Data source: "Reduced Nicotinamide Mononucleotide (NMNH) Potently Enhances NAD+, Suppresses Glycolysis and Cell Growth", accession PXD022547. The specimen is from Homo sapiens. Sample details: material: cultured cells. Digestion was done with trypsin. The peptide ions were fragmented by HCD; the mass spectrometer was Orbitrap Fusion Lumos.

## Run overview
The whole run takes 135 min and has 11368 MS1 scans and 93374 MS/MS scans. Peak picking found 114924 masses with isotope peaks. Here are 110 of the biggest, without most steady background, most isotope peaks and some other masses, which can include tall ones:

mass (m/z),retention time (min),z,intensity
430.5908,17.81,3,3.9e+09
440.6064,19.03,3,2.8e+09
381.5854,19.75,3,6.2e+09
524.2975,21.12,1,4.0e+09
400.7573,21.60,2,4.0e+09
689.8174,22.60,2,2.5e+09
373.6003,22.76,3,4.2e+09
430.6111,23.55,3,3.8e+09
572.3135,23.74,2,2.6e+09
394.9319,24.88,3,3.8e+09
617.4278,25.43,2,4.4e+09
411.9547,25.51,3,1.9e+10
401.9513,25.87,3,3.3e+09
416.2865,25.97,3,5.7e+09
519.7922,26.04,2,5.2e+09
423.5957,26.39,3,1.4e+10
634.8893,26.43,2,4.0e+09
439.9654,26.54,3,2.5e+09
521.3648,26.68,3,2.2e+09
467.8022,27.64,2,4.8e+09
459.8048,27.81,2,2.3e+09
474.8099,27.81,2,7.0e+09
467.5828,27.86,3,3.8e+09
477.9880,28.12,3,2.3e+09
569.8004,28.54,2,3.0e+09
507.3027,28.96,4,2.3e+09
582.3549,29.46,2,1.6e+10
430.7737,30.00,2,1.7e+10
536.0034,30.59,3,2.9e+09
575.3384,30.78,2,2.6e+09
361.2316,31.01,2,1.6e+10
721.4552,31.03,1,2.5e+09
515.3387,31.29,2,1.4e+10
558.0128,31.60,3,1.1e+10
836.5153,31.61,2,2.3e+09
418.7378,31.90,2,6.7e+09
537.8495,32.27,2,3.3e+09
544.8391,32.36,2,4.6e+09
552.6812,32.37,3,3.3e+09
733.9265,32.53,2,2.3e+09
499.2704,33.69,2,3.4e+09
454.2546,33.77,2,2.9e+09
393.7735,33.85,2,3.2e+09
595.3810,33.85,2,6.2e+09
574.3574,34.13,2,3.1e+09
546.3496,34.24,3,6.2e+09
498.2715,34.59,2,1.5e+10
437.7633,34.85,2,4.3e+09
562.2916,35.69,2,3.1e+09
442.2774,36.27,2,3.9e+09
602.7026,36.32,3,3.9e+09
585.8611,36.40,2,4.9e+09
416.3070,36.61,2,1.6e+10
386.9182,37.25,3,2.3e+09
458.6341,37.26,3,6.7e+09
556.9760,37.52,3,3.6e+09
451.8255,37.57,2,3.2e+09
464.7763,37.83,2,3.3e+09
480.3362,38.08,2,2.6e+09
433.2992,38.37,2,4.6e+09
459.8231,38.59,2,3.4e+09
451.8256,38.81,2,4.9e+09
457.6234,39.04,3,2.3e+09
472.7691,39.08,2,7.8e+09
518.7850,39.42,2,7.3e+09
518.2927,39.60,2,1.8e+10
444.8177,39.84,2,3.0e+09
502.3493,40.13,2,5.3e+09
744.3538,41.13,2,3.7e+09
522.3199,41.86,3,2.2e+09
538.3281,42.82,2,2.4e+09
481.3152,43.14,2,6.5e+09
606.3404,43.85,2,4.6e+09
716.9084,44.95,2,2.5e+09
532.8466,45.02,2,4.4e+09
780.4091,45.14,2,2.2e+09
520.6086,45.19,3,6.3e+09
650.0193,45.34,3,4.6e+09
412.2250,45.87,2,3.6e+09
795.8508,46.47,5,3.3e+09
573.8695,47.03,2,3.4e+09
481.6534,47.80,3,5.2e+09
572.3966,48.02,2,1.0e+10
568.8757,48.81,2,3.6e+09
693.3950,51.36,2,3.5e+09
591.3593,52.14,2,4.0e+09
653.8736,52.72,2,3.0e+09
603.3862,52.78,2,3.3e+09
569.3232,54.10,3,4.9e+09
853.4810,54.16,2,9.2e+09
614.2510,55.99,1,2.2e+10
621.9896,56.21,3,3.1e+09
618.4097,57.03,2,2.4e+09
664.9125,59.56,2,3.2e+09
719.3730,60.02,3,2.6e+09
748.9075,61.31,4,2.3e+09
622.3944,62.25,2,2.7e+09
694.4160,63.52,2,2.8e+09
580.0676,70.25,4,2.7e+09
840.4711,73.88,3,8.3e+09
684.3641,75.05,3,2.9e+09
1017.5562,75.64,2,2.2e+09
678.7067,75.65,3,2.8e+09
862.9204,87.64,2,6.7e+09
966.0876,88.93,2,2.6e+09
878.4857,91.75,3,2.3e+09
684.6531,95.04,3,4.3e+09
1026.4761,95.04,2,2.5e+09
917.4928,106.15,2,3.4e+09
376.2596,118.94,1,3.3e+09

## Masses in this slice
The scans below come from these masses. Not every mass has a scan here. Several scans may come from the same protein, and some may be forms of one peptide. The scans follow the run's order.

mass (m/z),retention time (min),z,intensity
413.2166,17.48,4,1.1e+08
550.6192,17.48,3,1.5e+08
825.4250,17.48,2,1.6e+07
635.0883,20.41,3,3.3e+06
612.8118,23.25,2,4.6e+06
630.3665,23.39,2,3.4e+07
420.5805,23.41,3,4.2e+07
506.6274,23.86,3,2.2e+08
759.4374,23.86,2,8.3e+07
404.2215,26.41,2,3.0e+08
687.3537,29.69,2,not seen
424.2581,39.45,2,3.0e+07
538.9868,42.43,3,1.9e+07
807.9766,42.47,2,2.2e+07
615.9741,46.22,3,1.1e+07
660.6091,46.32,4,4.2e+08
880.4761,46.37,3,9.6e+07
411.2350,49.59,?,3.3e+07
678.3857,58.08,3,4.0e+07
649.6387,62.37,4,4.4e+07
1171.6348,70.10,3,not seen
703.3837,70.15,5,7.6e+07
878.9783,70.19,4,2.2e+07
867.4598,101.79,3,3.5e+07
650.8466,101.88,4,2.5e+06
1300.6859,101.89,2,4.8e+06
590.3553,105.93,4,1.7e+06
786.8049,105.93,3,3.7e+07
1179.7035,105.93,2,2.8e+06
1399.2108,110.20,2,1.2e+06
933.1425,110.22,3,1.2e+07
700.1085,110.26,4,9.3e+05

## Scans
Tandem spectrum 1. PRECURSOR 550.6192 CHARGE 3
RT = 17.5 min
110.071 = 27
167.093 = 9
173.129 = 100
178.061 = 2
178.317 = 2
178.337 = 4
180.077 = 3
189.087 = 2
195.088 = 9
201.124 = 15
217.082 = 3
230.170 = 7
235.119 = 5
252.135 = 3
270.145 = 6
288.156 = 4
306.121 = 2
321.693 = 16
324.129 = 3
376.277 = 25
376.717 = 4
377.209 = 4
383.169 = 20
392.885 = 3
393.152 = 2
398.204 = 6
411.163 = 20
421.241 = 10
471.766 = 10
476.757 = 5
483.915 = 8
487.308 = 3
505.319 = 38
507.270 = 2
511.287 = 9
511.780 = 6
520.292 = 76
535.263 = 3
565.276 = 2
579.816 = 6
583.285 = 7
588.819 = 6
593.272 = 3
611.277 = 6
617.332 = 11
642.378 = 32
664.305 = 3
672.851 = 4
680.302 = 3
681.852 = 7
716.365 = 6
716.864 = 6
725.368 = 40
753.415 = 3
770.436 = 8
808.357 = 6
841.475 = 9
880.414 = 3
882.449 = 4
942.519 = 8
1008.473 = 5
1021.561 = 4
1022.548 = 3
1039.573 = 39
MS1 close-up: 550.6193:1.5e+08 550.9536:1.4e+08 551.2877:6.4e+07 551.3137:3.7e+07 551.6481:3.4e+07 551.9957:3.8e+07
Fragment ions: 376.28 = y1 +K(+229.16) | 505.32 = y2 +E | 642.38 = y3 +H | 321.69 = y3²⁺ | 770.44 = y4 +Q | 841.48 = y5 +A | 421.24 = y5²⁺ | 942.52 = y6 +T | 471.77 = y6²⁺ | 1039.57 = y7 +P | 520.29 = y7²⁺ | 588.82 = y8²⁺ +H | 617.33 = y9²⁺ +G | 681.85 = y10²⁺ +E | 725.37 = y11²⁺ +S | 483.92 = y11³⁺ | 201.12 = b2 +SL | 288.16 = b3 +S | 611.28 = b6 +EGH | 880.41 = b9 +PTA | 1008.47 = b10 +Q | 487.31 = y2-H2O | 753.42 = y4-NH3 | 376.72 = y4-H2O²⁺ | 377.21 = y4-NH3²⁺ | 1021.56 = y7-H2O | 1022.55 = y7-NH3 | 511.29 = y7-H2O²⁺ | 511.78 = y7-NH3²⁺ | 579.82 = y8-H2O²⁺ | 672.85 = y10-H2O²⁺ | 716.37 = y11-H2O²⁺ | 270.15 = b3-H2O | 593.27 = b6-H2O | 173.13 = a2 | 583.29 = a6 | 167.09 = internal GH-CO | 189.09 = internal SE-CO | 195.09 = internal GH | 217.08 = internal SE | 235.12 = internal HP | 306.12 = internal EGH-H2O | 324.13 = internal EGH | 398.20 = internal PTAQ | 411.16 = internal SEGH | 535.26 = internal PTAQH | 664.31 = internal PTAQHE | 110.07 = immonium H | 230.17 = cleaved tag | 716.86 = y11-H2O²⁺ M+1
Peptide matches:
  SLSEGHPTAQHEK(+229.16) (99%)

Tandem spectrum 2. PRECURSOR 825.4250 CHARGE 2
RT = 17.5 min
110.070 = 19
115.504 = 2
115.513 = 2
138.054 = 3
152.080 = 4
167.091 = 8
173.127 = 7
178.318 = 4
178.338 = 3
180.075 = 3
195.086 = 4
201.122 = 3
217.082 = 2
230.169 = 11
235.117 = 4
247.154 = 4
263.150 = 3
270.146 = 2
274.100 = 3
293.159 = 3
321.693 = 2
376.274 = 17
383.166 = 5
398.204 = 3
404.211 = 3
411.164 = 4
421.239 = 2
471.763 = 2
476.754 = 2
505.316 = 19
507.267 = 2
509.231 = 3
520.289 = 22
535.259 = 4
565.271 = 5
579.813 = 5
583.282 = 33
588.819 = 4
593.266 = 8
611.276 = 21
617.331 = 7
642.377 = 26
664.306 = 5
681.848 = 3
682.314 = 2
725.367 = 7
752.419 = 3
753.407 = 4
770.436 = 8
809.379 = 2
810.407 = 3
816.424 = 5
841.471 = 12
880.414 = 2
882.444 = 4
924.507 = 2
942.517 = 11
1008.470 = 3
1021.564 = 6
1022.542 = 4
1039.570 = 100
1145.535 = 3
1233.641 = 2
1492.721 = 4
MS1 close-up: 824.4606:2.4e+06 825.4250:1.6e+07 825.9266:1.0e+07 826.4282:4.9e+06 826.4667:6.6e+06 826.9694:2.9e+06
Same neutral mass as scan 1, in a different charge state and at about the same time. Shared peaks include scan 1's y6, y6²⁺, y7, y7²⁺, y8²⁺, y9²⁺, y10²⁺ and y11²⁺.
Fragment ions: 376.27 = y1 +K(+229.16) | 505.32 = y2 +E | 642.38 = y3 +H | 770.44 = y4 +Q | 841.47 = y5 +A | 942.52 = y6 +T | 471.76 = y6²⁺ | 1039.57 = y7 +P | 520.29 = y7²⁺ | 588.82 = y8²⁺ +H | 1233.64 = y9 +G | 617.33 = y9²⁺ | 681.85 = y10²⁺ +E | 725.37 = y11²⁺ +S | 201.12 = b2 +SL | 611.28 = b6 | 809.38 = b8 +PT | 880.41 = b9 +A | 1008.47 = b10 +Q | 1145.54 = b11 +H | 752.42 = y4-H2O | 753.41 = y4-NH3 | 924.51 = y6-H2O | 1021.56 = y7-H2O | 1022.54 = y7-NH3 | 579.81 = y8-H2O²⁺ | 270.15 = b3-H2O | 593.27 = b6-H2O | 173.13 = a2 | 583.28 = a6 | 816.42 = p-H2O²⁺ | 167.09 = internal GH-CO | 195.09 = internal GH | 217.08 = internal SE | 235.12 = internal HP | 274.10 = internal SEG | 398.20 = internal PTAQ | 411.16 = internal SEGH | 535.26 = internal PTAQH | 664.31 = internal PTAQHE | 110.07 = immonium H | 230.17 = cleaved tag
Peptide matches:
  SLSEGHPTAQHEK(+229.16) (99%)

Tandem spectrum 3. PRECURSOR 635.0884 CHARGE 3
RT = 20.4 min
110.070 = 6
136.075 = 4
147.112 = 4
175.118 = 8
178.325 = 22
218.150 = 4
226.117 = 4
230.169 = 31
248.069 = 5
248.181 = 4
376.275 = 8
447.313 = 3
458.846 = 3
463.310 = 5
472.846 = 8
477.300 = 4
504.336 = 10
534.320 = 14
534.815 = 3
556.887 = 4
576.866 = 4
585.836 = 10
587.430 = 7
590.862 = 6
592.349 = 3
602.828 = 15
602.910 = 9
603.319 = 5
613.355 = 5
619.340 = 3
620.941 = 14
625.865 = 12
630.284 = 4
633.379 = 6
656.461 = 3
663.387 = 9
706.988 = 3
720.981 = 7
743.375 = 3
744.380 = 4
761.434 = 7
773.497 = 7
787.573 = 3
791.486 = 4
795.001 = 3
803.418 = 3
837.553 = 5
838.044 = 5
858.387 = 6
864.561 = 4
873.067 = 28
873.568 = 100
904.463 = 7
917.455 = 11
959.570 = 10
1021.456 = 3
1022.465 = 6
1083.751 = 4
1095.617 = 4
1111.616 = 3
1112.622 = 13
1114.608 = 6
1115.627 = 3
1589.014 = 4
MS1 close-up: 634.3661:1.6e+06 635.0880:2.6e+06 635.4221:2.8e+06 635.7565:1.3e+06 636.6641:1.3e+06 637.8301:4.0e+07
Fragment ions: 376.28 = y1 +K(+229.16) | 463.31 = y2 +S | 592.35 = y3 +E | 663.39 = y4 +A | 773.50 = y8²⁺ | 620.94 = b5²⁺ | 656.46 = b6²⁺ +A | 720.98 = b7²⁺ +E | 230.17 = cleaved tag
Peptide matches:
  K(+229.16)K(+229.16)PAK(+229.16)AESK(+229.16) (50%)
  (+229.16)-KK(+229.16)PAK(+229.16)AESK(+229.16) (30%)
The peaks do not settle the modification site.

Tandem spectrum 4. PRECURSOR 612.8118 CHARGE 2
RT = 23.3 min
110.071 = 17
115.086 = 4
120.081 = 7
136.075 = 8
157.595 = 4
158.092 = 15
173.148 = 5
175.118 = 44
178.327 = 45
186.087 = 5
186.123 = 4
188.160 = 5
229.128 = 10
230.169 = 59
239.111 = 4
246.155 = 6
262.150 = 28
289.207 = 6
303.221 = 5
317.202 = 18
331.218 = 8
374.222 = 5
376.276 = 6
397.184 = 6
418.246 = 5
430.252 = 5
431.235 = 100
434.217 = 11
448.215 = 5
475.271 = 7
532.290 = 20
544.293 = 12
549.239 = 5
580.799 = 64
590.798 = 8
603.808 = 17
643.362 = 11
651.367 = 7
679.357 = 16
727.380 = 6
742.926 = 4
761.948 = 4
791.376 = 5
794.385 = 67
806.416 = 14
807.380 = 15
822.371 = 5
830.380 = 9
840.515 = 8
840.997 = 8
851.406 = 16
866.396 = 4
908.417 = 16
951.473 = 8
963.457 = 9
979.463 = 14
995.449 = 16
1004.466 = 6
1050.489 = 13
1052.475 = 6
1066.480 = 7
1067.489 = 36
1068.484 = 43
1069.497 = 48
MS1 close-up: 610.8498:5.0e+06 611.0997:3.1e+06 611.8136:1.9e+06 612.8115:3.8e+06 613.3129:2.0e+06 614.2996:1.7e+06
Fragment ions: 175.12 = y1 +R | 246.16 = y2 +A | 431.24 = y4 +GQ | 908.42 = y9 | 317.20 = b1 +(+229.16)-S | 418.25 = b2 +T | 475.27 = b3 +G | 532.29 = b4 +G | 679.36 = b5 +F | 794.39 = b6 +D | 851.41 = b7 +G | 979.46 = b8 +Q | 158.09 = y1-NH3 | 229.13 = y2-NH3 | 289.21 = a1 | 651.37 = a5 | 951.47 = a8 | 603.81 = p-H2O²⁺ | 186.09 = internal GQ | 120.08 = immonium F | 230.17 = cleaved tag
Peptide matches:
  (+229.16)-STGGFDGQAR (99%)

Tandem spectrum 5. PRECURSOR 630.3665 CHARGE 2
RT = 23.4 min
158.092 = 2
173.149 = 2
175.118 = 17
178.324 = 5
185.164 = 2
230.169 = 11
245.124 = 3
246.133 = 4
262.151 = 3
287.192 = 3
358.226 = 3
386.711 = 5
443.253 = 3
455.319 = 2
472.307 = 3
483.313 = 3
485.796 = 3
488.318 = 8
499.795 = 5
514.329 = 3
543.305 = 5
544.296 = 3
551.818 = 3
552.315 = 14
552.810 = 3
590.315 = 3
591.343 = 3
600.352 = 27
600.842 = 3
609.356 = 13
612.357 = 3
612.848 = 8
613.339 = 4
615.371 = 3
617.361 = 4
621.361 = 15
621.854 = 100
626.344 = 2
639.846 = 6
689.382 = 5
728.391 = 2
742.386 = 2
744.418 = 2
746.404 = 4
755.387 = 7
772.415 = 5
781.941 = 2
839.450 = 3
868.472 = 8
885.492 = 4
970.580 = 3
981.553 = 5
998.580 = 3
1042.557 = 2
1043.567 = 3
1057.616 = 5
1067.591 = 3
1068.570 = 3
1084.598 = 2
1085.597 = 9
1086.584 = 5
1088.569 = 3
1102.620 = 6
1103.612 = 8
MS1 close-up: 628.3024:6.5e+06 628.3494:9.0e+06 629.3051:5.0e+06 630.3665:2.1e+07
Fragment ions: 175.12 = y1 +R | 262.15 = y2 +S | 488.32 = y4 +LL | 617.36 = y5 +E | 746.40 = y6 +E | 358.23 = b1 +(+229.16)-Q | 514.33 = b2 +R | 772.42 = b4 +EE | 386.71 = b4²⁺ | 885.49 = b5 +L | 443.25 = b5²⁺ | 998.58 = b6 +L | 499.80 = b6²⁺ | 543.31 = b7²⁺ +S | 158.09 = y1-NH3 | 245.12 = y2-NH3 | 728.39 = y6-H2O | 626.34 = b3-NH3 | 755.39 = b4-NH3 | 868.47 = b5-NH3 | 981.55 = b6-NH3 | 615.37 = a3 | 744.42 = a4 | 621.36 = p-H2O²⁺ | 621.85 = p-NH3²⁺ | 230.17 = cleaved tag
Peptide matches:
  (+229.16)-QREELLSR (99%)

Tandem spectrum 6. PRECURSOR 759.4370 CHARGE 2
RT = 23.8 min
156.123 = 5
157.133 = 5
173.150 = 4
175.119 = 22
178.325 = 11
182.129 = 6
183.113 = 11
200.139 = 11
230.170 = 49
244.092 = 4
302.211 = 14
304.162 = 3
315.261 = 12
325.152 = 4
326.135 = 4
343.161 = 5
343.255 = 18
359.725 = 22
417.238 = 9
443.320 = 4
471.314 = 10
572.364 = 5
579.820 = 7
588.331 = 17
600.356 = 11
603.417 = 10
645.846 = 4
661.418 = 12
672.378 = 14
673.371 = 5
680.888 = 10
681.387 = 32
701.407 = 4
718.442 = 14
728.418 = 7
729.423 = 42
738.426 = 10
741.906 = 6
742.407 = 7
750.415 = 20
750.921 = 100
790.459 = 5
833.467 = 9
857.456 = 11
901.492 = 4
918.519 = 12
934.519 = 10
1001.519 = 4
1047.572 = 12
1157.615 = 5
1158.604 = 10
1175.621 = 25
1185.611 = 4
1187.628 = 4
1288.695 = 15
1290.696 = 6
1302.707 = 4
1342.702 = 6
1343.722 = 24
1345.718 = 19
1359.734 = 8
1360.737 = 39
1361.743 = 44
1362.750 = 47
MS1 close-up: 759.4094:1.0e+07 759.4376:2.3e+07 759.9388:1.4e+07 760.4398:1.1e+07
Fragment ions: 175.12 = y1 +R | 304.16 = y2 +E | 661.42 = y3 +K(+229.16) | 790.46 = y4 +E | 918.52 = y5 +Q | 1047.57 = y6 +E | 1175.62 = y7 +Q | 343.26 = b1 +(+229.16)-L | 471.31 = b2 +Q | 600.36 = b3 +E | 728.42 = b4 +Q | 857.46 = b5 +E | 672.38 = b7²⁺ +K(+229.16)E | 901.49 = y5-NH3 | 1157.62 = y7-H2O | 1158.60 = y7-NH3 | 315.26 = a1 | 443.32 = a2 | 572.36 = a3 | 750.92 = p-NH3²⁺ | 230.17 = cleaved tag
Peptide matches:
  (+229.16)-LQEQEK(+229.16)ER (99%)

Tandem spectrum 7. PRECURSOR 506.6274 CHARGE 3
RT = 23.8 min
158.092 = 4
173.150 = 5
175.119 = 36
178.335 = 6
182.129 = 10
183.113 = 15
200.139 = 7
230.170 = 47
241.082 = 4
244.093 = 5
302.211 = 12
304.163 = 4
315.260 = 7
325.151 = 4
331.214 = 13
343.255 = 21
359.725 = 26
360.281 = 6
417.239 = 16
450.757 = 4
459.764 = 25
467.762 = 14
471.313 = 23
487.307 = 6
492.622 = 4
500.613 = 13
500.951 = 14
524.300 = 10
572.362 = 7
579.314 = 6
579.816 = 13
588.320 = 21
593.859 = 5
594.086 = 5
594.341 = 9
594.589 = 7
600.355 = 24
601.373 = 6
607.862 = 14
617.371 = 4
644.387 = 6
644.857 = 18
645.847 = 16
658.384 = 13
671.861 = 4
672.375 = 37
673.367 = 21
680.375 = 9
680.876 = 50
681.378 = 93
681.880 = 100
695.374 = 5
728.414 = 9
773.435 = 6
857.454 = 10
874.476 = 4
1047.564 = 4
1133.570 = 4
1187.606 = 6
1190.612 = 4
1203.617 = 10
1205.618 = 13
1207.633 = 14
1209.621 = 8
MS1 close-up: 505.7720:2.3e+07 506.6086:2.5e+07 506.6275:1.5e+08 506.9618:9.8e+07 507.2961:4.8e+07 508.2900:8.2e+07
The same neutral mass as scan 6, at another charge and at about the same time. Recurring here: that scan's b1, b2, b3, b4, b5, y1, y2 and y6.
Fragment ions: 175.12 = y1 +R | 304.16 = y2 +E | 331.21 = y3²⁺ +K(+229.16) | 459.76 = y5²⁺ +QE | 1047.56 = y6 +E | 588.32 = y7²⁺ +Q | 343.26 = b1 +(+229.16)-L | 471.31 = b2 +Q | 600.36 = b3 +E | 728.41 = b4 +Q | 857.45 = b5 +E | 607.86 = b6²⁺ +K(+229.16) | 158.09 = y1-NH3 | 644.39 = y3-NH3 | 773.44 = y4-NH3 | 450.76 = y5-H2O²⁺ | 579.31 = y7-H2O²⁺ | 315.26 = a1 | 572.36 = a3 | 500.95 = p-NH3³⁺ | 230.17 = cleaved tag
Peptide matches:
  (+229.16)-LQEQEK(+229.16)ER (99%)

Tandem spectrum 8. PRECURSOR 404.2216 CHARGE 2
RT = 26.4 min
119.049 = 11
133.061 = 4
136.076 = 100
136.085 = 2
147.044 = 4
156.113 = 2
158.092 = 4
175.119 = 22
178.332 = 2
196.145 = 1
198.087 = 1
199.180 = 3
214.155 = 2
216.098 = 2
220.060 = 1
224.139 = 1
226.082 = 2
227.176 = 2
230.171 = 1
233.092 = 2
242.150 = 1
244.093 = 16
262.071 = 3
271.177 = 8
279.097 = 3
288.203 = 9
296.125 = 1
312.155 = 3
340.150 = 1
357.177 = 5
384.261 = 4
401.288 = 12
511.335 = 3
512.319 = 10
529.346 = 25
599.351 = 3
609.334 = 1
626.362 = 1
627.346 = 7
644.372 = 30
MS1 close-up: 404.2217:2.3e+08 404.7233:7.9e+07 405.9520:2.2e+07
Fragment ions: none made
Peptide matches: unassigned

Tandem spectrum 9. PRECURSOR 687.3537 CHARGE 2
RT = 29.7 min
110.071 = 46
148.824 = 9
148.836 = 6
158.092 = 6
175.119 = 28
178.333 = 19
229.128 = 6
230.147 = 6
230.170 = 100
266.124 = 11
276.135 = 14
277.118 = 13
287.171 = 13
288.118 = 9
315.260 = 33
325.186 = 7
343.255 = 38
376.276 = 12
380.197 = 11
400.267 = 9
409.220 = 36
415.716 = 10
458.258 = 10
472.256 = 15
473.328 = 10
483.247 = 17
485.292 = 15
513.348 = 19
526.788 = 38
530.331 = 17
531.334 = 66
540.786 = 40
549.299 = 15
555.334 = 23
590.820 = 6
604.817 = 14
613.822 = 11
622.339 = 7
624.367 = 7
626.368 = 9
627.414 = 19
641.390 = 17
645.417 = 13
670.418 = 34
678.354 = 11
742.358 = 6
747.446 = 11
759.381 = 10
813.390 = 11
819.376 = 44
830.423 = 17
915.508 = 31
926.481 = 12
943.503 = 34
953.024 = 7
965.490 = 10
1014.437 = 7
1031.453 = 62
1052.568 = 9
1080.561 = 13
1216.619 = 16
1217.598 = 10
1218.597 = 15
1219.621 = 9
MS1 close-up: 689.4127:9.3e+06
Fragment ions: 175.12 = y1 +R | 409.22 = y3 +YA | 819.38 = y7 | 1031.45 = y9 +PD | 343.26 = b1 +(+229.16)-L | 555.33 = b3 +PD | 626.37 = b4 +A | 965.49 = b7 +HSD | 483.25 = b7²⁺ | 158.09 = y1-NH3 | 229.13 = y2-NH3 | 1014.44 = y9-NH3 | 315.26 = a1 | 678.35 = p-H2O²⁺ | 110.07 = immonium H | 230.17 = cleaved tag
Peptide matches:
  (+229.16)-LPDAHSDYAR (95%)

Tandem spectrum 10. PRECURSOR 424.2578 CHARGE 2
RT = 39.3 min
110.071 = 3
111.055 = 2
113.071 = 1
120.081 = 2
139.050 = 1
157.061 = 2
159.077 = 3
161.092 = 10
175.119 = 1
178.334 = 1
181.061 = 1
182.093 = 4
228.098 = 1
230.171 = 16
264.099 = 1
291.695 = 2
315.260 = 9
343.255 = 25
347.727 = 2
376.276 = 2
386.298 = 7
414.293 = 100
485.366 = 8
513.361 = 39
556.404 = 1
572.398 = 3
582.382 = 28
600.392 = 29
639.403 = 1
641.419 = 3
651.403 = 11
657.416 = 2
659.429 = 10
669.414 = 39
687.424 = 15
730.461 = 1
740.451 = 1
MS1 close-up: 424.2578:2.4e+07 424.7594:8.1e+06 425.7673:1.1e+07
Fragment ions: 161.09 = y2 +AA | 343.26 = b1 +(+229.16)-L | 414.29 = b2 +A | 513.36 = b3 +V | 600.39 = b4 +S | 687.42 = b5 +S | 582.38 = b4-H2O | 669.41 = b5-H2O | 740.45 = b6-H2O | 315.26 = a1 | 386.30 = a2 | 485.37 = a3 | 572.40 = a4 | 659.43 = a5 | 159.08 = internal SA | 230.17 = cleaved tag
Peptide matches:
  (+229.16)-LAVSSAA (95%)

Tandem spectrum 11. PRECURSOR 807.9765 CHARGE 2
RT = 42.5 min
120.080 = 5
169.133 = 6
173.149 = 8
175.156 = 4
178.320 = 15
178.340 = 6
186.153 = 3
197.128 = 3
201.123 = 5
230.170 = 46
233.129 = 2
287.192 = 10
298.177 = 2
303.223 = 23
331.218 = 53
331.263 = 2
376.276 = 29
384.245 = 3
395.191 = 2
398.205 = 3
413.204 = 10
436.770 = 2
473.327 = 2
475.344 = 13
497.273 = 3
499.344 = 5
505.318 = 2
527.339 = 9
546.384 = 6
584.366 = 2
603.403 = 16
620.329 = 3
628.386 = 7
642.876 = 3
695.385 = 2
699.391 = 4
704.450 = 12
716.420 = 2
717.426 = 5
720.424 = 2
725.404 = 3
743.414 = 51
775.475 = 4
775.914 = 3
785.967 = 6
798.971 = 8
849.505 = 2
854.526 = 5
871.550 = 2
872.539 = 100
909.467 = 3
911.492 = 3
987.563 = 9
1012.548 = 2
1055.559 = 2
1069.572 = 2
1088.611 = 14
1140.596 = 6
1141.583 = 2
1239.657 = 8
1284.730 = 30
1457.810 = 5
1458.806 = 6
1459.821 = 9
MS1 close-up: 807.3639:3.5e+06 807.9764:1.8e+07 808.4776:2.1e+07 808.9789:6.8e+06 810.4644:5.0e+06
Fragment ions: 376.28 = y1 +K(+229.16) | 475.34 = y2 +V | 546.38 = y3 +A | 603.40 = y4 +G | 704.45 = y5 +T | 775.48 = y6 +A | 872.54 = y7 +P | 436.77 = y7²⁺ | 987.56 = y8 +D | 1088.61 = y9 +T | 1284.73 = y11 +PV | 642.88 = y11²⁺ | 331.22 = b1 +(+229.16)-T | 527.34 = b3 +PV | 628.39 = b4 +T | 743.41 = b5 +D | 911.49 = b7 +PA | 1012.55 = b8 +T | 1069.57 = b9 +G | 1140.60 = b10 +A | 1239.66 = b11 +V | 854.53 = y7-H2O | 725.40 = b5-H2O | 303.22 = a1 | 499.34 = a3 | 798.97 = p-H2O²⁺ | 169.13 = internal PV-CO | 197.13 = internal PV | 201.12 = internal VT | 298.18 = internal PVT | 398.21 = internal PATGA | 413.20 = internal PVTD | 497.27 = internal PATGAV | 230.17 = cleaved tag
Peptide matches:
  (+229.16)-TPVTDPATGAVK(+229.16) (99%)

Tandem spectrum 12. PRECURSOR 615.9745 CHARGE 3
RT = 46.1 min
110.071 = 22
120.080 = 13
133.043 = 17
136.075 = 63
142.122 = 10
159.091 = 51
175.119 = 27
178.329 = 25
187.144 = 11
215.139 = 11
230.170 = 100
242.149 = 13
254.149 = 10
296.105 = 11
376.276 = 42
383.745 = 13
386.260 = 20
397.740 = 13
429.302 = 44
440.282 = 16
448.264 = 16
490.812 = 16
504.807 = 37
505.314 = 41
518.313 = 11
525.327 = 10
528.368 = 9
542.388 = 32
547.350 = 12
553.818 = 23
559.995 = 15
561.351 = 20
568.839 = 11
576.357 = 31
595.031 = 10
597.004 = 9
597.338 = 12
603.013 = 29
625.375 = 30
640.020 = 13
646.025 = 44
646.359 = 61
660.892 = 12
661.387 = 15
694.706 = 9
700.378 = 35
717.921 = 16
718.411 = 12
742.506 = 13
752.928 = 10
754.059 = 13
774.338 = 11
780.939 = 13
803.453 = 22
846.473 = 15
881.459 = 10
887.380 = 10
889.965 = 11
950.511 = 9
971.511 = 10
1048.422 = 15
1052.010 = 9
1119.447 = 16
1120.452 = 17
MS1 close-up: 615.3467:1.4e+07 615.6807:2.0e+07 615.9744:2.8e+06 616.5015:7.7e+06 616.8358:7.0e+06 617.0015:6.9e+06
Fragment ions: 175.12 = y1 +R | 887.38 = y6 | 429.30 = b2 +AK(+229.16) | 542.39 = b3 +L | 120.08 = immonium F | 133.04 = immonium C(cam) | 136.08 = immonium Y | 159.09 = immonium W | 230.17 = cleaved tag
Peptide matches:
  AK(+229.16)LWAC(+57.02)NFC(+57.02)YQR (30%)

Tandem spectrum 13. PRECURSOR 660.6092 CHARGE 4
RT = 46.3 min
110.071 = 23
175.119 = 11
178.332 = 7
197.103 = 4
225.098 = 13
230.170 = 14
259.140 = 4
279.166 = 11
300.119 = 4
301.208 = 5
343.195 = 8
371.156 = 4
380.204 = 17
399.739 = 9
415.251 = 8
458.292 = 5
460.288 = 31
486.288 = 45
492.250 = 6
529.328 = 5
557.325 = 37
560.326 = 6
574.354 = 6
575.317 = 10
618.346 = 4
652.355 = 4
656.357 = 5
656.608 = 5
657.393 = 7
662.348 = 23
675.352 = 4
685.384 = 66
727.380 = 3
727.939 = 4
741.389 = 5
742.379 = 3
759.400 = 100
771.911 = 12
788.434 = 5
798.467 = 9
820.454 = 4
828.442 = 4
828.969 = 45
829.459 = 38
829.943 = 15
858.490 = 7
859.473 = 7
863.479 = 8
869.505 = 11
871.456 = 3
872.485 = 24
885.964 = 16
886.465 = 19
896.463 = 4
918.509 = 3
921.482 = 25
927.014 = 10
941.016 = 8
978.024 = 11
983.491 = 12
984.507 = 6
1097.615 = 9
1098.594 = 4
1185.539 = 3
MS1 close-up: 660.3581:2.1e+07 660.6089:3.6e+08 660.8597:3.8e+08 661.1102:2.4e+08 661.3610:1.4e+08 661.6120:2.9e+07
Fragment ions: 175.12 = y1 +R | 460.29 = y4 +ALT | 575.32 = y5 +D | 662.35 = y6 +S | 759.40 = y7 +P | 380.20 = y7²⁺ | 896.46 = y8 +H | 983.49 = y9 +S | 492.25 = y9²⁺ | 771.91 = y12²⁺ +K(+229.16)SD | 885.96 = y14²⁺ +LD | 921.48 = y15²⁺ +A | 978.02 = y16²⁺ +L | 652.36 = y16³⁺ | 301.21 = b1 +(+229.16)-A | 415.25 = b3 +GG | 486.29 = b4 +A | 557.33 = b5 +A | 685.38 = b6 +Q | 798.47 = b7 +L | 869.51 = b8 +A | 1097.62 = b10 +LD | 727.94 = b11²⁺ +K(+229.16) | 828.97 = b13²⁺ +SD | 872.49 = b14²⁺ +S | 941.02 = b15²⁺ +H | 727.38 = b18³⁺ +PSD | 259.14 = y2-NH3 | 741.39 = y7-H2O | 742.38 = y7-NH3 | 820.45 = b13-NH3²⁺ | 863.48 = b14-H2O²⁺ | 458.29 = a4 | 529.33 = a5 | 657.39 = a6 | 656.36 = p-NH3⁴⁺ | 197.10 = internal SH-CO | 225.10 = internal SH | 300.12 = internal PSD | 371.16 = internal PSDA | 560.33 = internal DK(+229.16)S | 675.35 = internal DK(+229.16)SD | 110.07 = immonium H | 230.17 = cleaved tag | 656.61 = p-NH3⁴⁺ M+1 | 886.47 = y14²⁺ M+1
Peptide matches:
  (+229.16)-AGGAAQLALDK(+229.16)SDSHPSDALTR (99%)

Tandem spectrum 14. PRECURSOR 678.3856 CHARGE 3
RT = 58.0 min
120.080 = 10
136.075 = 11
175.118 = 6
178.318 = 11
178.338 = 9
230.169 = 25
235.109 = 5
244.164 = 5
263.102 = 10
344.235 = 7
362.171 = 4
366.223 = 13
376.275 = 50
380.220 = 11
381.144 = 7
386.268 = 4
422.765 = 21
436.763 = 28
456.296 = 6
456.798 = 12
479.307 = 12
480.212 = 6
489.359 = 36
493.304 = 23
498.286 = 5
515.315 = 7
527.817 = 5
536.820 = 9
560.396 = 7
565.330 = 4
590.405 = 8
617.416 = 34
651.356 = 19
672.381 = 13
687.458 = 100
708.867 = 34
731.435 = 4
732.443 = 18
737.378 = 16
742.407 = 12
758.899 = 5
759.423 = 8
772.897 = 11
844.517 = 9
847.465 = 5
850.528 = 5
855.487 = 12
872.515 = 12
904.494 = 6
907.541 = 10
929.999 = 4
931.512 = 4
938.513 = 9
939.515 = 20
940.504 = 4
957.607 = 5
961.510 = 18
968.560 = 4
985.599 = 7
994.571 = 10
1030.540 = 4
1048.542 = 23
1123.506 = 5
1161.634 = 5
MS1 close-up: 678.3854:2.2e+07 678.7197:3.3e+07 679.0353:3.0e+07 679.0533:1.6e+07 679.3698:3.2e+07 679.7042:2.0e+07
Fragment ions: 376.28 = y1 +K(+229.16) | 489.36 = y2 +L | 560.40 = y3 +A | 617.42 = y4 +G | 732.44 = y5 +D | 847.47 = y6 +D | 904.49 = y7 +G | 961.51 = y8 +G | 1048.54 = y9 +S | 1161.63 = y10 +L | 386.27 = b1 +(+229.16)-R | 515.32 = b2 +E | 380.22 = b4²⁺ +PF | 872.52 = b5 +L | 436.76 = b5²⁺ | 985.60 = b6 +L | 493.30 = b6²⁺ | 536.82 = b7²⁺ +S | 565.33 = b8²⁺ +G | 651.36 = b10²⁺ +GD | 708.87 = b11²⁺ +D | 737.38 = b12²⁺ +G | 772.90 = b13²⁺ +A | 1030.54 = y9-H2O | 498.29 = b2-NH3 | 742.41 = b4-NH3 | 855.49 = b5-NH3 | 527.82 = b7-H2O²⁺ | 844.52 = a5 | 957.61 = a6 | 672.38 = p-H2O³⁺ | 120.08 = immonium F | 230.17 = cleaved tag
Peptide matches:
  (+229.16)-REPFLLSGGDDGALK(+229.16) (99%)

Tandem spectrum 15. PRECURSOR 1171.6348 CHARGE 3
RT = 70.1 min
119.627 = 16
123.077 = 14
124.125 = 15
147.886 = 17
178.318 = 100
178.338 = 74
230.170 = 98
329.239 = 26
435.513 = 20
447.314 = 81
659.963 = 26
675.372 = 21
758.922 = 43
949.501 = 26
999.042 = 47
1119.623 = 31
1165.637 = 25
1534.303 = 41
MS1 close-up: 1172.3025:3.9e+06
Fragment ions: 447.31 = y2 +AK(+229.16) | 329.24 = b1 +(+229.16)-V | 758.92 = b9²⁺ | 949.50 = b12²⁺ +YAF | 999.04 = b13²⁺ +V | 1165.64 = p-H2O³⁺ | 230.17 = cleaved tag
Peptide matches:
  (+229.16)-VIEC(+57.02)DVVK(+229.16)DYAFVHMEK(+229.16)EADAK(+229.16) (60%)

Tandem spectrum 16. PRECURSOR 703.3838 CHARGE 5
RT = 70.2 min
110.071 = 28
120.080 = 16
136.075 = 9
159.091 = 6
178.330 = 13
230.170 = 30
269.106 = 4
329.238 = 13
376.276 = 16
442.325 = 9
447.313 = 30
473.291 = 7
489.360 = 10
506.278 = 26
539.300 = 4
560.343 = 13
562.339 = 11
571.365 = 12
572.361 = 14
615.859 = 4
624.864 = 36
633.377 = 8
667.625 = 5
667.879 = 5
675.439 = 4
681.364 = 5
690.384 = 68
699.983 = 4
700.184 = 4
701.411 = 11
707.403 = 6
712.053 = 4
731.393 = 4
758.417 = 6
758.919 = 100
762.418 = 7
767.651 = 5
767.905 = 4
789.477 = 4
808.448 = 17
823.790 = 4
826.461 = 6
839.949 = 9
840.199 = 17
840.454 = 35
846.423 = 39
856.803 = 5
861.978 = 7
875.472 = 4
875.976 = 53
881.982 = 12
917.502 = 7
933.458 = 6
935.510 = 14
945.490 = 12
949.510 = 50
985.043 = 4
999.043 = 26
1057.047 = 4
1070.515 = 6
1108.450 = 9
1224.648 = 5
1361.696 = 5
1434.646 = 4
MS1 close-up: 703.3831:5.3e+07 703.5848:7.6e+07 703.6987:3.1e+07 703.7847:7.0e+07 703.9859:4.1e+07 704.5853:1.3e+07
Fragment ions: 376.28 = y1 +K(+229.16) | 447.31 = y2 +A | 562.34 = y3 +D | 633.38 = y4 +A | 762.42 = y5 +E | 560.34 = y6²⁺ +K(+229.16) | 624.86 = y7²⁺ +E | 690.38 = y8²⁺ +M | 506.28 = y9³⁺ +H | 808.45 = y10²⁺ +V | 539.30 = y10³⁺ | 881.98 = y11²⁺ +F | 917.50 = y12²⁺ +A | 823.79 = y15³⁺ +K(+229.16)DY | 856.80 = y16³⁺ +V | 329.24 = b1 +(+229.16)-V | 442.33 = b2 +I | 571.37 = b3 +E | 731.39 = b4 +C(+57.02) | 846.42 = b5 +D | 945.49 = b6 +V | 701.41 = b8²⁺ +VK(+229.16) | 758.92 = b9²⁺ +D | 840.45 = b10²⁺ +Y | 875.98 = b11²⁺ +A | 949.51 = b12²⁺ +F | 999.04 = b13²⁺ +V | 712.05 = b14³⁺ +H | 615.86 = y7-H2O²⁺ | 699.98 = p-NH3⁵⁺ | 269.11 = internal HM | 473.29 = internal K(+229.16)D | 572.36 = internal VK(+229.16)D | 110.07 = immonium H | 120.08 = immonium F | 136.08 = immonium Y | 230.17 = cleaved tag | 700.18 = p-NH3⁵⁺ M+1
Peptide matches:
  (+229.16)-VIEC(+57.02)DVVK(+229.16)DYAFVHMEK(+229.16)EADAK(+229.16) (99%)

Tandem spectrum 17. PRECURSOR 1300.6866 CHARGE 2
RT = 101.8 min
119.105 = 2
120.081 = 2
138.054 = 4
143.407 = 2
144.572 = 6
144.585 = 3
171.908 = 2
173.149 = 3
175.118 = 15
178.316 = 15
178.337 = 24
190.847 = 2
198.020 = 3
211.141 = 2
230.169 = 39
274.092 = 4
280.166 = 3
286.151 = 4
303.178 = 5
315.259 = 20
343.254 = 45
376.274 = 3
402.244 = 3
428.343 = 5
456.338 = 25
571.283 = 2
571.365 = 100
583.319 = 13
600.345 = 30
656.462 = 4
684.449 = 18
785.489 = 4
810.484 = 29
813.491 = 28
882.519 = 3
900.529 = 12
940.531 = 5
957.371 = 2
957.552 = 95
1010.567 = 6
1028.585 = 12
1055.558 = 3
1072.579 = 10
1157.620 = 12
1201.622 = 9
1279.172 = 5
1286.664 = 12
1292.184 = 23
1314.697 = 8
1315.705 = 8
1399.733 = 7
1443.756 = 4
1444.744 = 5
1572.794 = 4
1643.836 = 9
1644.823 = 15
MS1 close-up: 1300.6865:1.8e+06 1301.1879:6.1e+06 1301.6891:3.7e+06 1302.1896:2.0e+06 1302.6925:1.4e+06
Fragment ions: 175.12 = y1 +R | 303.18 = y2 +Q | 402.24 = y3 +V | 600.35 = y5 +PT | 810.48 = y7 +PL | 957.55 = y8 +F | 1072.58 = y9 +D | 1201.62 = y10 +E | 1314.70 = y11 +L | 1443.76 = y12 +E | 1572.79 = y13 +E | 343.25 = b1 +(+229.16)-L | 456.34 = b2 +L | 571.37 = b3 +D | 684.45 = b4 +I | 813.49 = b5 +E | 900.53 = b6 +S | 1028.59 = b7 +Q | 1157.62 = b8 +E | 1286.66 = b9 +E | 1399.73 = b10 +L | 1643.84 = b12 +ED | 286.15 = y2-NH3 | 583.32 = y5-NH3 | 940.53 = y8-NH3 | 1055.56 = y9-NH3 | 882.52 = b6-H2O | 1010.57 = b7-H2O | 315.26 = a1 | 428.34 = a2 | 1292.18 = p-NH3²⁺ | 120.08 = immonium F | 230.17 = cleaved tag | 1315.71 = y11 M+1
Peptide matches:
  (+229.16)-LLDIESQEELEDFPLPTVQR (99%)

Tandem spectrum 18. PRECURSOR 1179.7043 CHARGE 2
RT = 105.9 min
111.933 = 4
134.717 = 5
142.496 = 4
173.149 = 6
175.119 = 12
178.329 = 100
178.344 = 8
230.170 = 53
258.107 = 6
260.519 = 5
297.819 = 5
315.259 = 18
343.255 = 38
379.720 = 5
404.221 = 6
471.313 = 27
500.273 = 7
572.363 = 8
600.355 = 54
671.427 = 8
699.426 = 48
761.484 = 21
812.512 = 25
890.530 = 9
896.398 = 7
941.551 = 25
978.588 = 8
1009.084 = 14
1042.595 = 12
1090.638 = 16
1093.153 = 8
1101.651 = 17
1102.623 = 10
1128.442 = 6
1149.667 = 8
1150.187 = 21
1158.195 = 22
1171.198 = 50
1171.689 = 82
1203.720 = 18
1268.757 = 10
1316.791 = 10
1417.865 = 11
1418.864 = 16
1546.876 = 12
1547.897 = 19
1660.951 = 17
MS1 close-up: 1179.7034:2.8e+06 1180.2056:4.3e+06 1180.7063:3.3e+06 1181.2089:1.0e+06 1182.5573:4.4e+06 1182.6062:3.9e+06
Fragment ions: 175.12 = y1 +R | 404.22 = y3 +QT | 761.48 = y4 +K(+229.16) | 890.53 = y5 +E | 1090.64 = y7 +SL | 1203.72 = y8 +L | 1316.79 = y9 +L | 1417.87 = y10 +T | 1546.88 = y11 +E | 343.26 = b1 +(+229.16)-L | 471.31 = b2 +Q | 600.36 = b3 +E | 699.43 = b4 +V | 812.51 = b5 +I | 941.55 = b6 +E | 1042.60 = b7 +T | 1268.76 = b9 +LL | 315.26 = a1 | 572.36 = a3 | 671.43 = a4 | 1171.20 = p-NH3²⁺ | 258.11 = internal QE | 230.17 = cleaved tag | 1418.86 = y10 M+1
Peptide matches:
  (+229.16)-LQEVIETLLSLEK(+229.16)QTR (99%)

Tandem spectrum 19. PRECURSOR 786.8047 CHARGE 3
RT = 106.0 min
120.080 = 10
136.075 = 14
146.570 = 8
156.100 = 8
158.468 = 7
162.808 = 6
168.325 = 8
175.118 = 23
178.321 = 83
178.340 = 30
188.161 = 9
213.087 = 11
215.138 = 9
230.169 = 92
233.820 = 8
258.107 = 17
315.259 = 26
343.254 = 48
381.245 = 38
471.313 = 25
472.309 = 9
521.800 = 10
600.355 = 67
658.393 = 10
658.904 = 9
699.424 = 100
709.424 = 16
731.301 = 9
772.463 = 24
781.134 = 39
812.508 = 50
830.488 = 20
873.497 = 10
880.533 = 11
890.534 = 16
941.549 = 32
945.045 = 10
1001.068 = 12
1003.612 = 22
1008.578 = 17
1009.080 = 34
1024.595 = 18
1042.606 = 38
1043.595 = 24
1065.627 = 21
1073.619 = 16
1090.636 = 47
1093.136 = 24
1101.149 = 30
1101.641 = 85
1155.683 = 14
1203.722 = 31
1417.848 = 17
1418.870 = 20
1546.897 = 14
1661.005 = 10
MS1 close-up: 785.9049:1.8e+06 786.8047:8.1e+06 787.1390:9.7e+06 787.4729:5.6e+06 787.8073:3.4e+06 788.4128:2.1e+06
Same neutral mass as scan 18, at another charge and at about the same time. Recurring here: scan 18's b6, b7, y1, y5, y7, y8, y10 and y11.
Fragment ions: 175.12 = y1 +R | 381.25 = y4²⁺ +K(+229.16)QT | 890.53 = y5 +E | 1003.61 = y6 +L | 1090.64 = y7 +S | 1203.72 = y8 +L | 658.90 = y9²⁺ +L | 1417.85 = y10 +T | 709.42 = y10²⁺ | 1546.90 = y11 +E | 830.49 = y12²⁺ +I | 1008.58 = y15²⁺ +QEV | 343.25 = b1 +(+229.16)-L | 471.31 = b2 +Q | 600.36 = b3 +E | 699.42 = b4 +V | 812.51 = b5 +I | 941.55 = b6 +E | 1042.61 = b7 +T | 1155.68 = b8 +L | 873.50 = y5-NH3 | 1073.62 = y7-NH3 | 1024.60 = b7-H2O | 315.26 = a1 | 781.13 = p-NH3³⁺ | 215.14 = internal TL | 258.11 = internal QE | 230.17 = cleaved tag | 1009.08 = y15²⁺ M+1
Peptide matches:
  (+229.16)-LQEVIETLLSLEK(+229.16)QTR (99%)

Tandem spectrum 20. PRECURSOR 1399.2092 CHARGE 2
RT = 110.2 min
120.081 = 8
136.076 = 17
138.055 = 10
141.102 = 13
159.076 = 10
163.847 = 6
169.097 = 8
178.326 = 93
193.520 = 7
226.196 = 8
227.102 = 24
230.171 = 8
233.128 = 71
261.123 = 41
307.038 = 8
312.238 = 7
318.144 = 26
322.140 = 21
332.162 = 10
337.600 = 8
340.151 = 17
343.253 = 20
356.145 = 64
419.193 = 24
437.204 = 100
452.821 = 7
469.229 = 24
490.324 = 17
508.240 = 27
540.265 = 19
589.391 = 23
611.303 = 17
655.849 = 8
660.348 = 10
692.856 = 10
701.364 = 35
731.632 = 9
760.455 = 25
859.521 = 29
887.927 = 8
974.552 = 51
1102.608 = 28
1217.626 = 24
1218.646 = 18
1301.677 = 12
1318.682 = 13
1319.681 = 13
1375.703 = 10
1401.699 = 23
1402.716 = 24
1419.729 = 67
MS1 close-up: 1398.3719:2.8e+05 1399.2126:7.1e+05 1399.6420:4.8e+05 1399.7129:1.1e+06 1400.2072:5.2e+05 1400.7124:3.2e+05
Fragment ions: 340.15 = y3 +YGT | 437.20 = y4 +P | 508.24 = y5 +A | 343.25 = b1 +(+229.16)-I | 490.32 = b2 +F | 589.39 = b3 +V | 760.46 = b5 +GN | 859.52 = b6 +V | 974.55 = b7 +D | 1102.61 = b9 +GA | 1217.63 = b10 +D | 1318.68 = b11 +T | 1419.73 = b12 +T | 159.08 = y2-H2O | 322.14 = y3-H2O | 419.19 = y4-H2O | 1402.72 = b12-NH3 | 141.10 = internal AP-CO | 169.10 = internal AP | 227.10 = internal PE | 233.13 = internal PY-CO | 261.12 = internal PY | 318.14 = internal PYG | 332.16 = internal APY | 356.15 = internal PEE | 469.23 = internal PEEL | 540.27 = internal PEELA | 611.30 = internal PEELAA | 120.08 = immonium F | 136.08 = immonium Y | 230.17 = cleaved tag | 1319.68 = b11 M+1
Peptide matches:
  (+229.16)-IFVGNVDGADTTPEELAALFAPYGT (99%)

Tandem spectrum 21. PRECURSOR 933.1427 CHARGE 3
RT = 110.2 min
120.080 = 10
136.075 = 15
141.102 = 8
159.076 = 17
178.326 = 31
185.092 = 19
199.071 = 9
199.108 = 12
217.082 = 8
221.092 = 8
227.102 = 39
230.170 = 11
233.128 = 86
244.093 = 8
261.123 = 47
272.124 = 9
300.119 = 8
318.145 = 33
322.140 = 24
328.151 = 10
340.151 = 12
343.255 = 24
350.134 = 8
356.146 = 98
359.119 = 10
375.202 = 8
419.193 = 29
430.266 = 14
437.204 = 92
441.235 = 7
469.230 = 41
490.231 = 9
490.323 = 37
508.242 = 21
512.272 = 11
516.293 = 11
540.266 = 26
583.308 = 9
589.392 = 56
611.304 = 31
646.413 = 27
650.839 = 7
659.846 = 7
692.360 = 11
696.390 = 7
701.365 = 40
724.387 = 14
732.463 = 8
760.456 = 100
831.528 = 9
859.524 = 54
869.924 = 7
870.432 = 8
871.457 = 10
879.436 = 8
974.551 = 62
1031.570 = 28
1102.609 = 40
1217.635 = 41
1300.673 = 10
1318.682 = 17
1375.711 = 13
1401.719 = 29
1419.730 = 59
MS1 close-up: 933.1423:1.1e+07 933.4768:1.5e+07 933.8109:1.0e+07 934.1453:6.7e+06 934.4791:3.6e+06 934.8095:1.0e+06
Same neutral mass as scan 20, at another charge and at about the same time. Recurring here: scan 20's b7, b9, b10, b11, b12, y3, y4 and y5.
Fragment ions: 340.15 = y3 +YGT | 437.20 = y4 +P | 508.24 = y5 +A | 343.26 = b1 +(+229.16)-I | 490.32 = b2 +F | 589.39 = b3 +V | 646.41 = b4 +G | 760.46 = b5 +N | 859.52 = b6 +V | 974.55 = b7 +D | 1031.57 = b8 +G | 1102.61 = b9 +A | 1217.64 = b10 +D | 1318.68 = b11 +T | 1419.73 = b12 +T | 159.08 = y2-H2O | 322.14 = y3-H2O | 419.19 = y4-H2O | 490.23 = y5-H2O | 1300.67 = b11-H2O | 1401.72 = b12-H2O | 732.46 = a5 | 831.53 = a6 | 199.07 = internal DT-H2O | 199.11 = internal TP | 217.08 = internal DT | 221.09 = internal YG | 227.10 = internal PE | 233.13 = internal PY-CO | 244.09 = internal DGA | 261.12 = internal PY | 272.12 = internal VDG | 318.15 = internal PYG | 328.15 = internal TPE | 356.15 = internal PEE | 359.12 = internal DGAD | 469.23 = internal PEEL | 540.27 = internal PEELA | 611.30 = internal PEELAA | 120.08 = immonium F | 136.08 = immonium Y | 230.17 = cleaved tag
Peptide matches:
  (+229.16)-IFVGNVDGADTTPEELAALFAPYGT (99%)

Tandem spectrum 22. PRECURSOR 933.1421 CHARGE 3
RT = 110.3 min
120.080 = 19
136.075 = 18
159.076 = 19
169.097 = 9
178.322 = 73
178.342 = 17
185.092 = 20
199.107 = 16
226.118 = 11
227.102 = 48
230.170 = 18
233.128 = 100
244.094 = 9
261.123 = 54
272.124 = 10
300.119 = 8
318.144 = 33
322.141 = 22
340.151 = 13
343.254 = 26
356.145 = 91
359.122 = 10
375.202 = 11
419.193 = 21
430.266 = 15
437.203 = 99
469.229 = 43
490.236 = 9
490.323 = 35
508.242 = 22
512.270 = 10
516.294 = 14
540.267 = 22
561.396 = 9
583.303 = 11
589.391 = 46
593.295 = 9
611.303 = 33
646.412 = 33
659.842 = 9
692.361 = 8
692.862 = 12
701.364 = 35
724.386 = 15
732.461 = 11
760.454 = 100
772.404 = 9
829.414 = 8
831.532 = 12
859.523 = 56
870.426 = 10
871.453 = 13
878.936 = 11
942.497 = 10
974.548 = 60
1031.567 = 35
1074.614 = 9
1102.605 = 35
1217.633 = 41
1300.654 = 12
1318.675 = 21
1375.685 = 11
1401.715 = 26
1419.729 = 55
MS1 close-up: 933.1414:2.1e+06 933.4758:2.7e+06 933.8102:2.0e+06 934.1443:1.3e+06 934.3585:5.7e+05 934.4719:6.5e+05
The same neutral mass as scan 20, in a different charge state and at about the same time. Shared peaks include scan 20's b7, b9, b10, b11, b12, y3, y4 and y5.
Fragment ions: 340.15 = y3 +YGT | 437.20 = y4 +P | 508.24 = y5 +A | 343.25 = b1 +(+229.16)-I | 490.32 = b2 +F | 589.39 = b3 +V | 646.41 = b4 +G | 760.45 = b5 +N | 859.52 = b6 +V | 974.55 = b7 +D | 1031.57 = b8 +G | 1102.61 = b9 +A | 1217.63 = b10 +D | 1318.68 = b11 +T | 1419.73 = b12 +T | 159.08 = y2-H2O | 322.14 = y3-H2O | 419.19 = y4-H2O | 1401.72 = b12-H2O | 561.40 = a3 | 732.46 = a5 | 831.53 = a6 | 1074.61 = a9 | 169.10 = internal AP | 199.11 = internal TP | 227.10 = internal PE | 233.13 = internal PY-CO | 244.09 = internal DGA | 261.12 = internal PY | 272.12 = internal VDG | 318.14 = internal PYG | 356.15 = internal PEE | 359.12 = internal DGAD | 469.23 = internal PEEL | 540.27 = internal PEELA | 611.30 = internal PEELAA | 120.08 = immonium F | 136.08 = immonium Y | 230.17 = cleaved tag
Peptide matches:
  (+229.16)-IFVGNVDGADTTPEELAALFAPYGT (99%)

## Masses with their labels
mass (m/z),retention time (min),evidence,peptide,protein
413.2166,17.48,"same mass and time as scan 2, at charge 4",SLSEGHPTAQHEK(+229.16),ACADVL
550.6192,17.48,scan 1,SLSEGHPTAQHEK(+229.16),ACADVL
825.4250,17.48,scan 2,SLSEGHPTAQHEK(+229.16),ACADVL
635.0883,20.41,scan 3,K(+229.16)K(+229.16)PAK(+229.16)AESK(+229.16) (uncertain),"ACADVL, if the peptide is right"
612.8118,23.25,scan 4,(+229.16)-STGGFDGQAR,RBM14
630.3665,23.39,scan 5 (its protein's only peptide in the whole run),(+229.16)-QREELLSR,GOSR2 (rests on one peptide)
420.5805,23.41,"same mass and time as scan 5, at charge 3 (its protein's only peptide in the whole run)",(+229.16)-QREELLSR,GOSR2 (rests on one peptide)
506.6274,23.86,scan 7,(+229.16)-LQEQEK(+229.16)ER,HGS
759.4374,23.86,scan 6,(+229.16)-LQEQEK(+229.16)ER,HGS
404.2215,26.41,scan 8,not assigned,-
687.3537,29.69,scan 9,(+229.16)-LPDAHSDYAR,RBM14
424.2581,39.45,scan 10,(+229.16)-LAVSSAA,SEC23A
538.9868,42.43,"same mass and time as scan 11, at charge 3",(+229.16)-TPVTDPATGAVK(+229.16),ACADVL
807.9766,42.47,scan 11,(+229.16)-TPVTDPATGAVK(+229.16),ACADVL
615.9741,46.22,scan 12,AK(+229.16)LWAC(+57.02)NFC(+57.02)YQR (only a guess),"SEC23A, if the peptide is right"
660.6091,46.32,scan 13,(+229.16)-AGGAAQLALDK(+229.16)SDSHPSDALTR,ACADVL
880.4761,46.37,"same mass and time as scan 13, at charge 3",(+229.16)-AGGAAQLALDK(+229.16)SDSHPSDALTR,ACADVL
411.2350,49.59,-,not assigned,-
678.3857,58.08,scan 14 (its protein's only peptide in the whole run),(+229.16)-REPFLLSGGDDGALK(+229.16),GRWD1 (rests on one peptide)
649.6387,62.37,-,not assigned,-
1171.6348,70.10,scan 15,(+229.16)-VIEC(+57.02)DVVK(+229.16)DYAFVHMEK(+229.16)EADAK(+229.16) (uncertain),"RBM14, if the peptide is right"
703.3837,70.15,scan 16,(+229.16)-VIEC(+57.02)DVVK(+229.16)DYAFVHMEK(+229.16)EADAK(+229.16),RBM14
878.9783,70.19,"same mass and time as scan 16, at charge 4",(+229.16)-VIEC(+57.02)DVVK(+229.16)DYAFVHMEK(+229.16)EADAK(+229.16),RBM14
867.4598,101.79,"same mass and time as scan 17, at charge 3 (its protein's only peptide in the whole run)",(+229.16)-LLDIESQEELEDFPLPTVQR,EPS8L2 (rests on one peptide)
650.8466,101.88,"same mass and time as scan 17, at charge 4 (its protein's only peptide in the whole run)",(+229.16)-LLDIESQEELEDFPLPTVQR,EPS8L2 (rests on one peptide)
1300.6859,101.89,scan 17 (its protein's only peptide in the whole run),(+229.16)-LLDIESQEELEDFPLPTVQR,EPS8L2 (rests on one peptide)
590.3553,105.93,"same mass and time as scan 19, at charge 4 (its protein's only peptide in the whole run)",(+229.16)-LQEVIETLLSLEK(+229.16)QTR,PSMD12 (rests on one peptide)
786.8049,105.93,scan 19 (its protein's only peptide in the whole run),(+229.16)-LQEVIETLLSLEK(+229.16)QTR,PSMD12 (rests on one peptide)
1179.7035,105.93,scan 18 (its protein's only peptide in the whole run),(+229.16)-LQEVIETLLSLEK(+229.16)QTR,PSMD12 (rests on one peptide)
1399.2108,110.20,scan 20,(+229.16)-IFVGNVDGADTTPEELAALFAPYGT,RBM14
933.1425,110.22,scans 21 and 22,(+229.16)-IFVGNVDGADTTPEELAALFAPYGT,RBM14
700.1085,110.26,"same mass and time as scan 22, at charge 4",(+229.16)-IFVGNVDGADTTPEELAALFAPYGT,RBM14

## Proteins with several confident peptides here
- Scans 1, 2, 11 and 13: 3 peptides of Very long-chain specific acyl-CoA dehydrogenase, mitochondrial (ACADVL, P49748). These scans cover residues 41-62, 265-276 and 588-600 of its 655 residues. Scan 3 may belong here too.
- Scans 4, 9, 16, 20, 21 and 22: 4 peptides of RNA-binding protein 14 (RBM14, Q96PK6). These scans cover residues 3-27, 105-126, 194-203 and 638-647 of its 669 residues. Scan 15 may belong here too.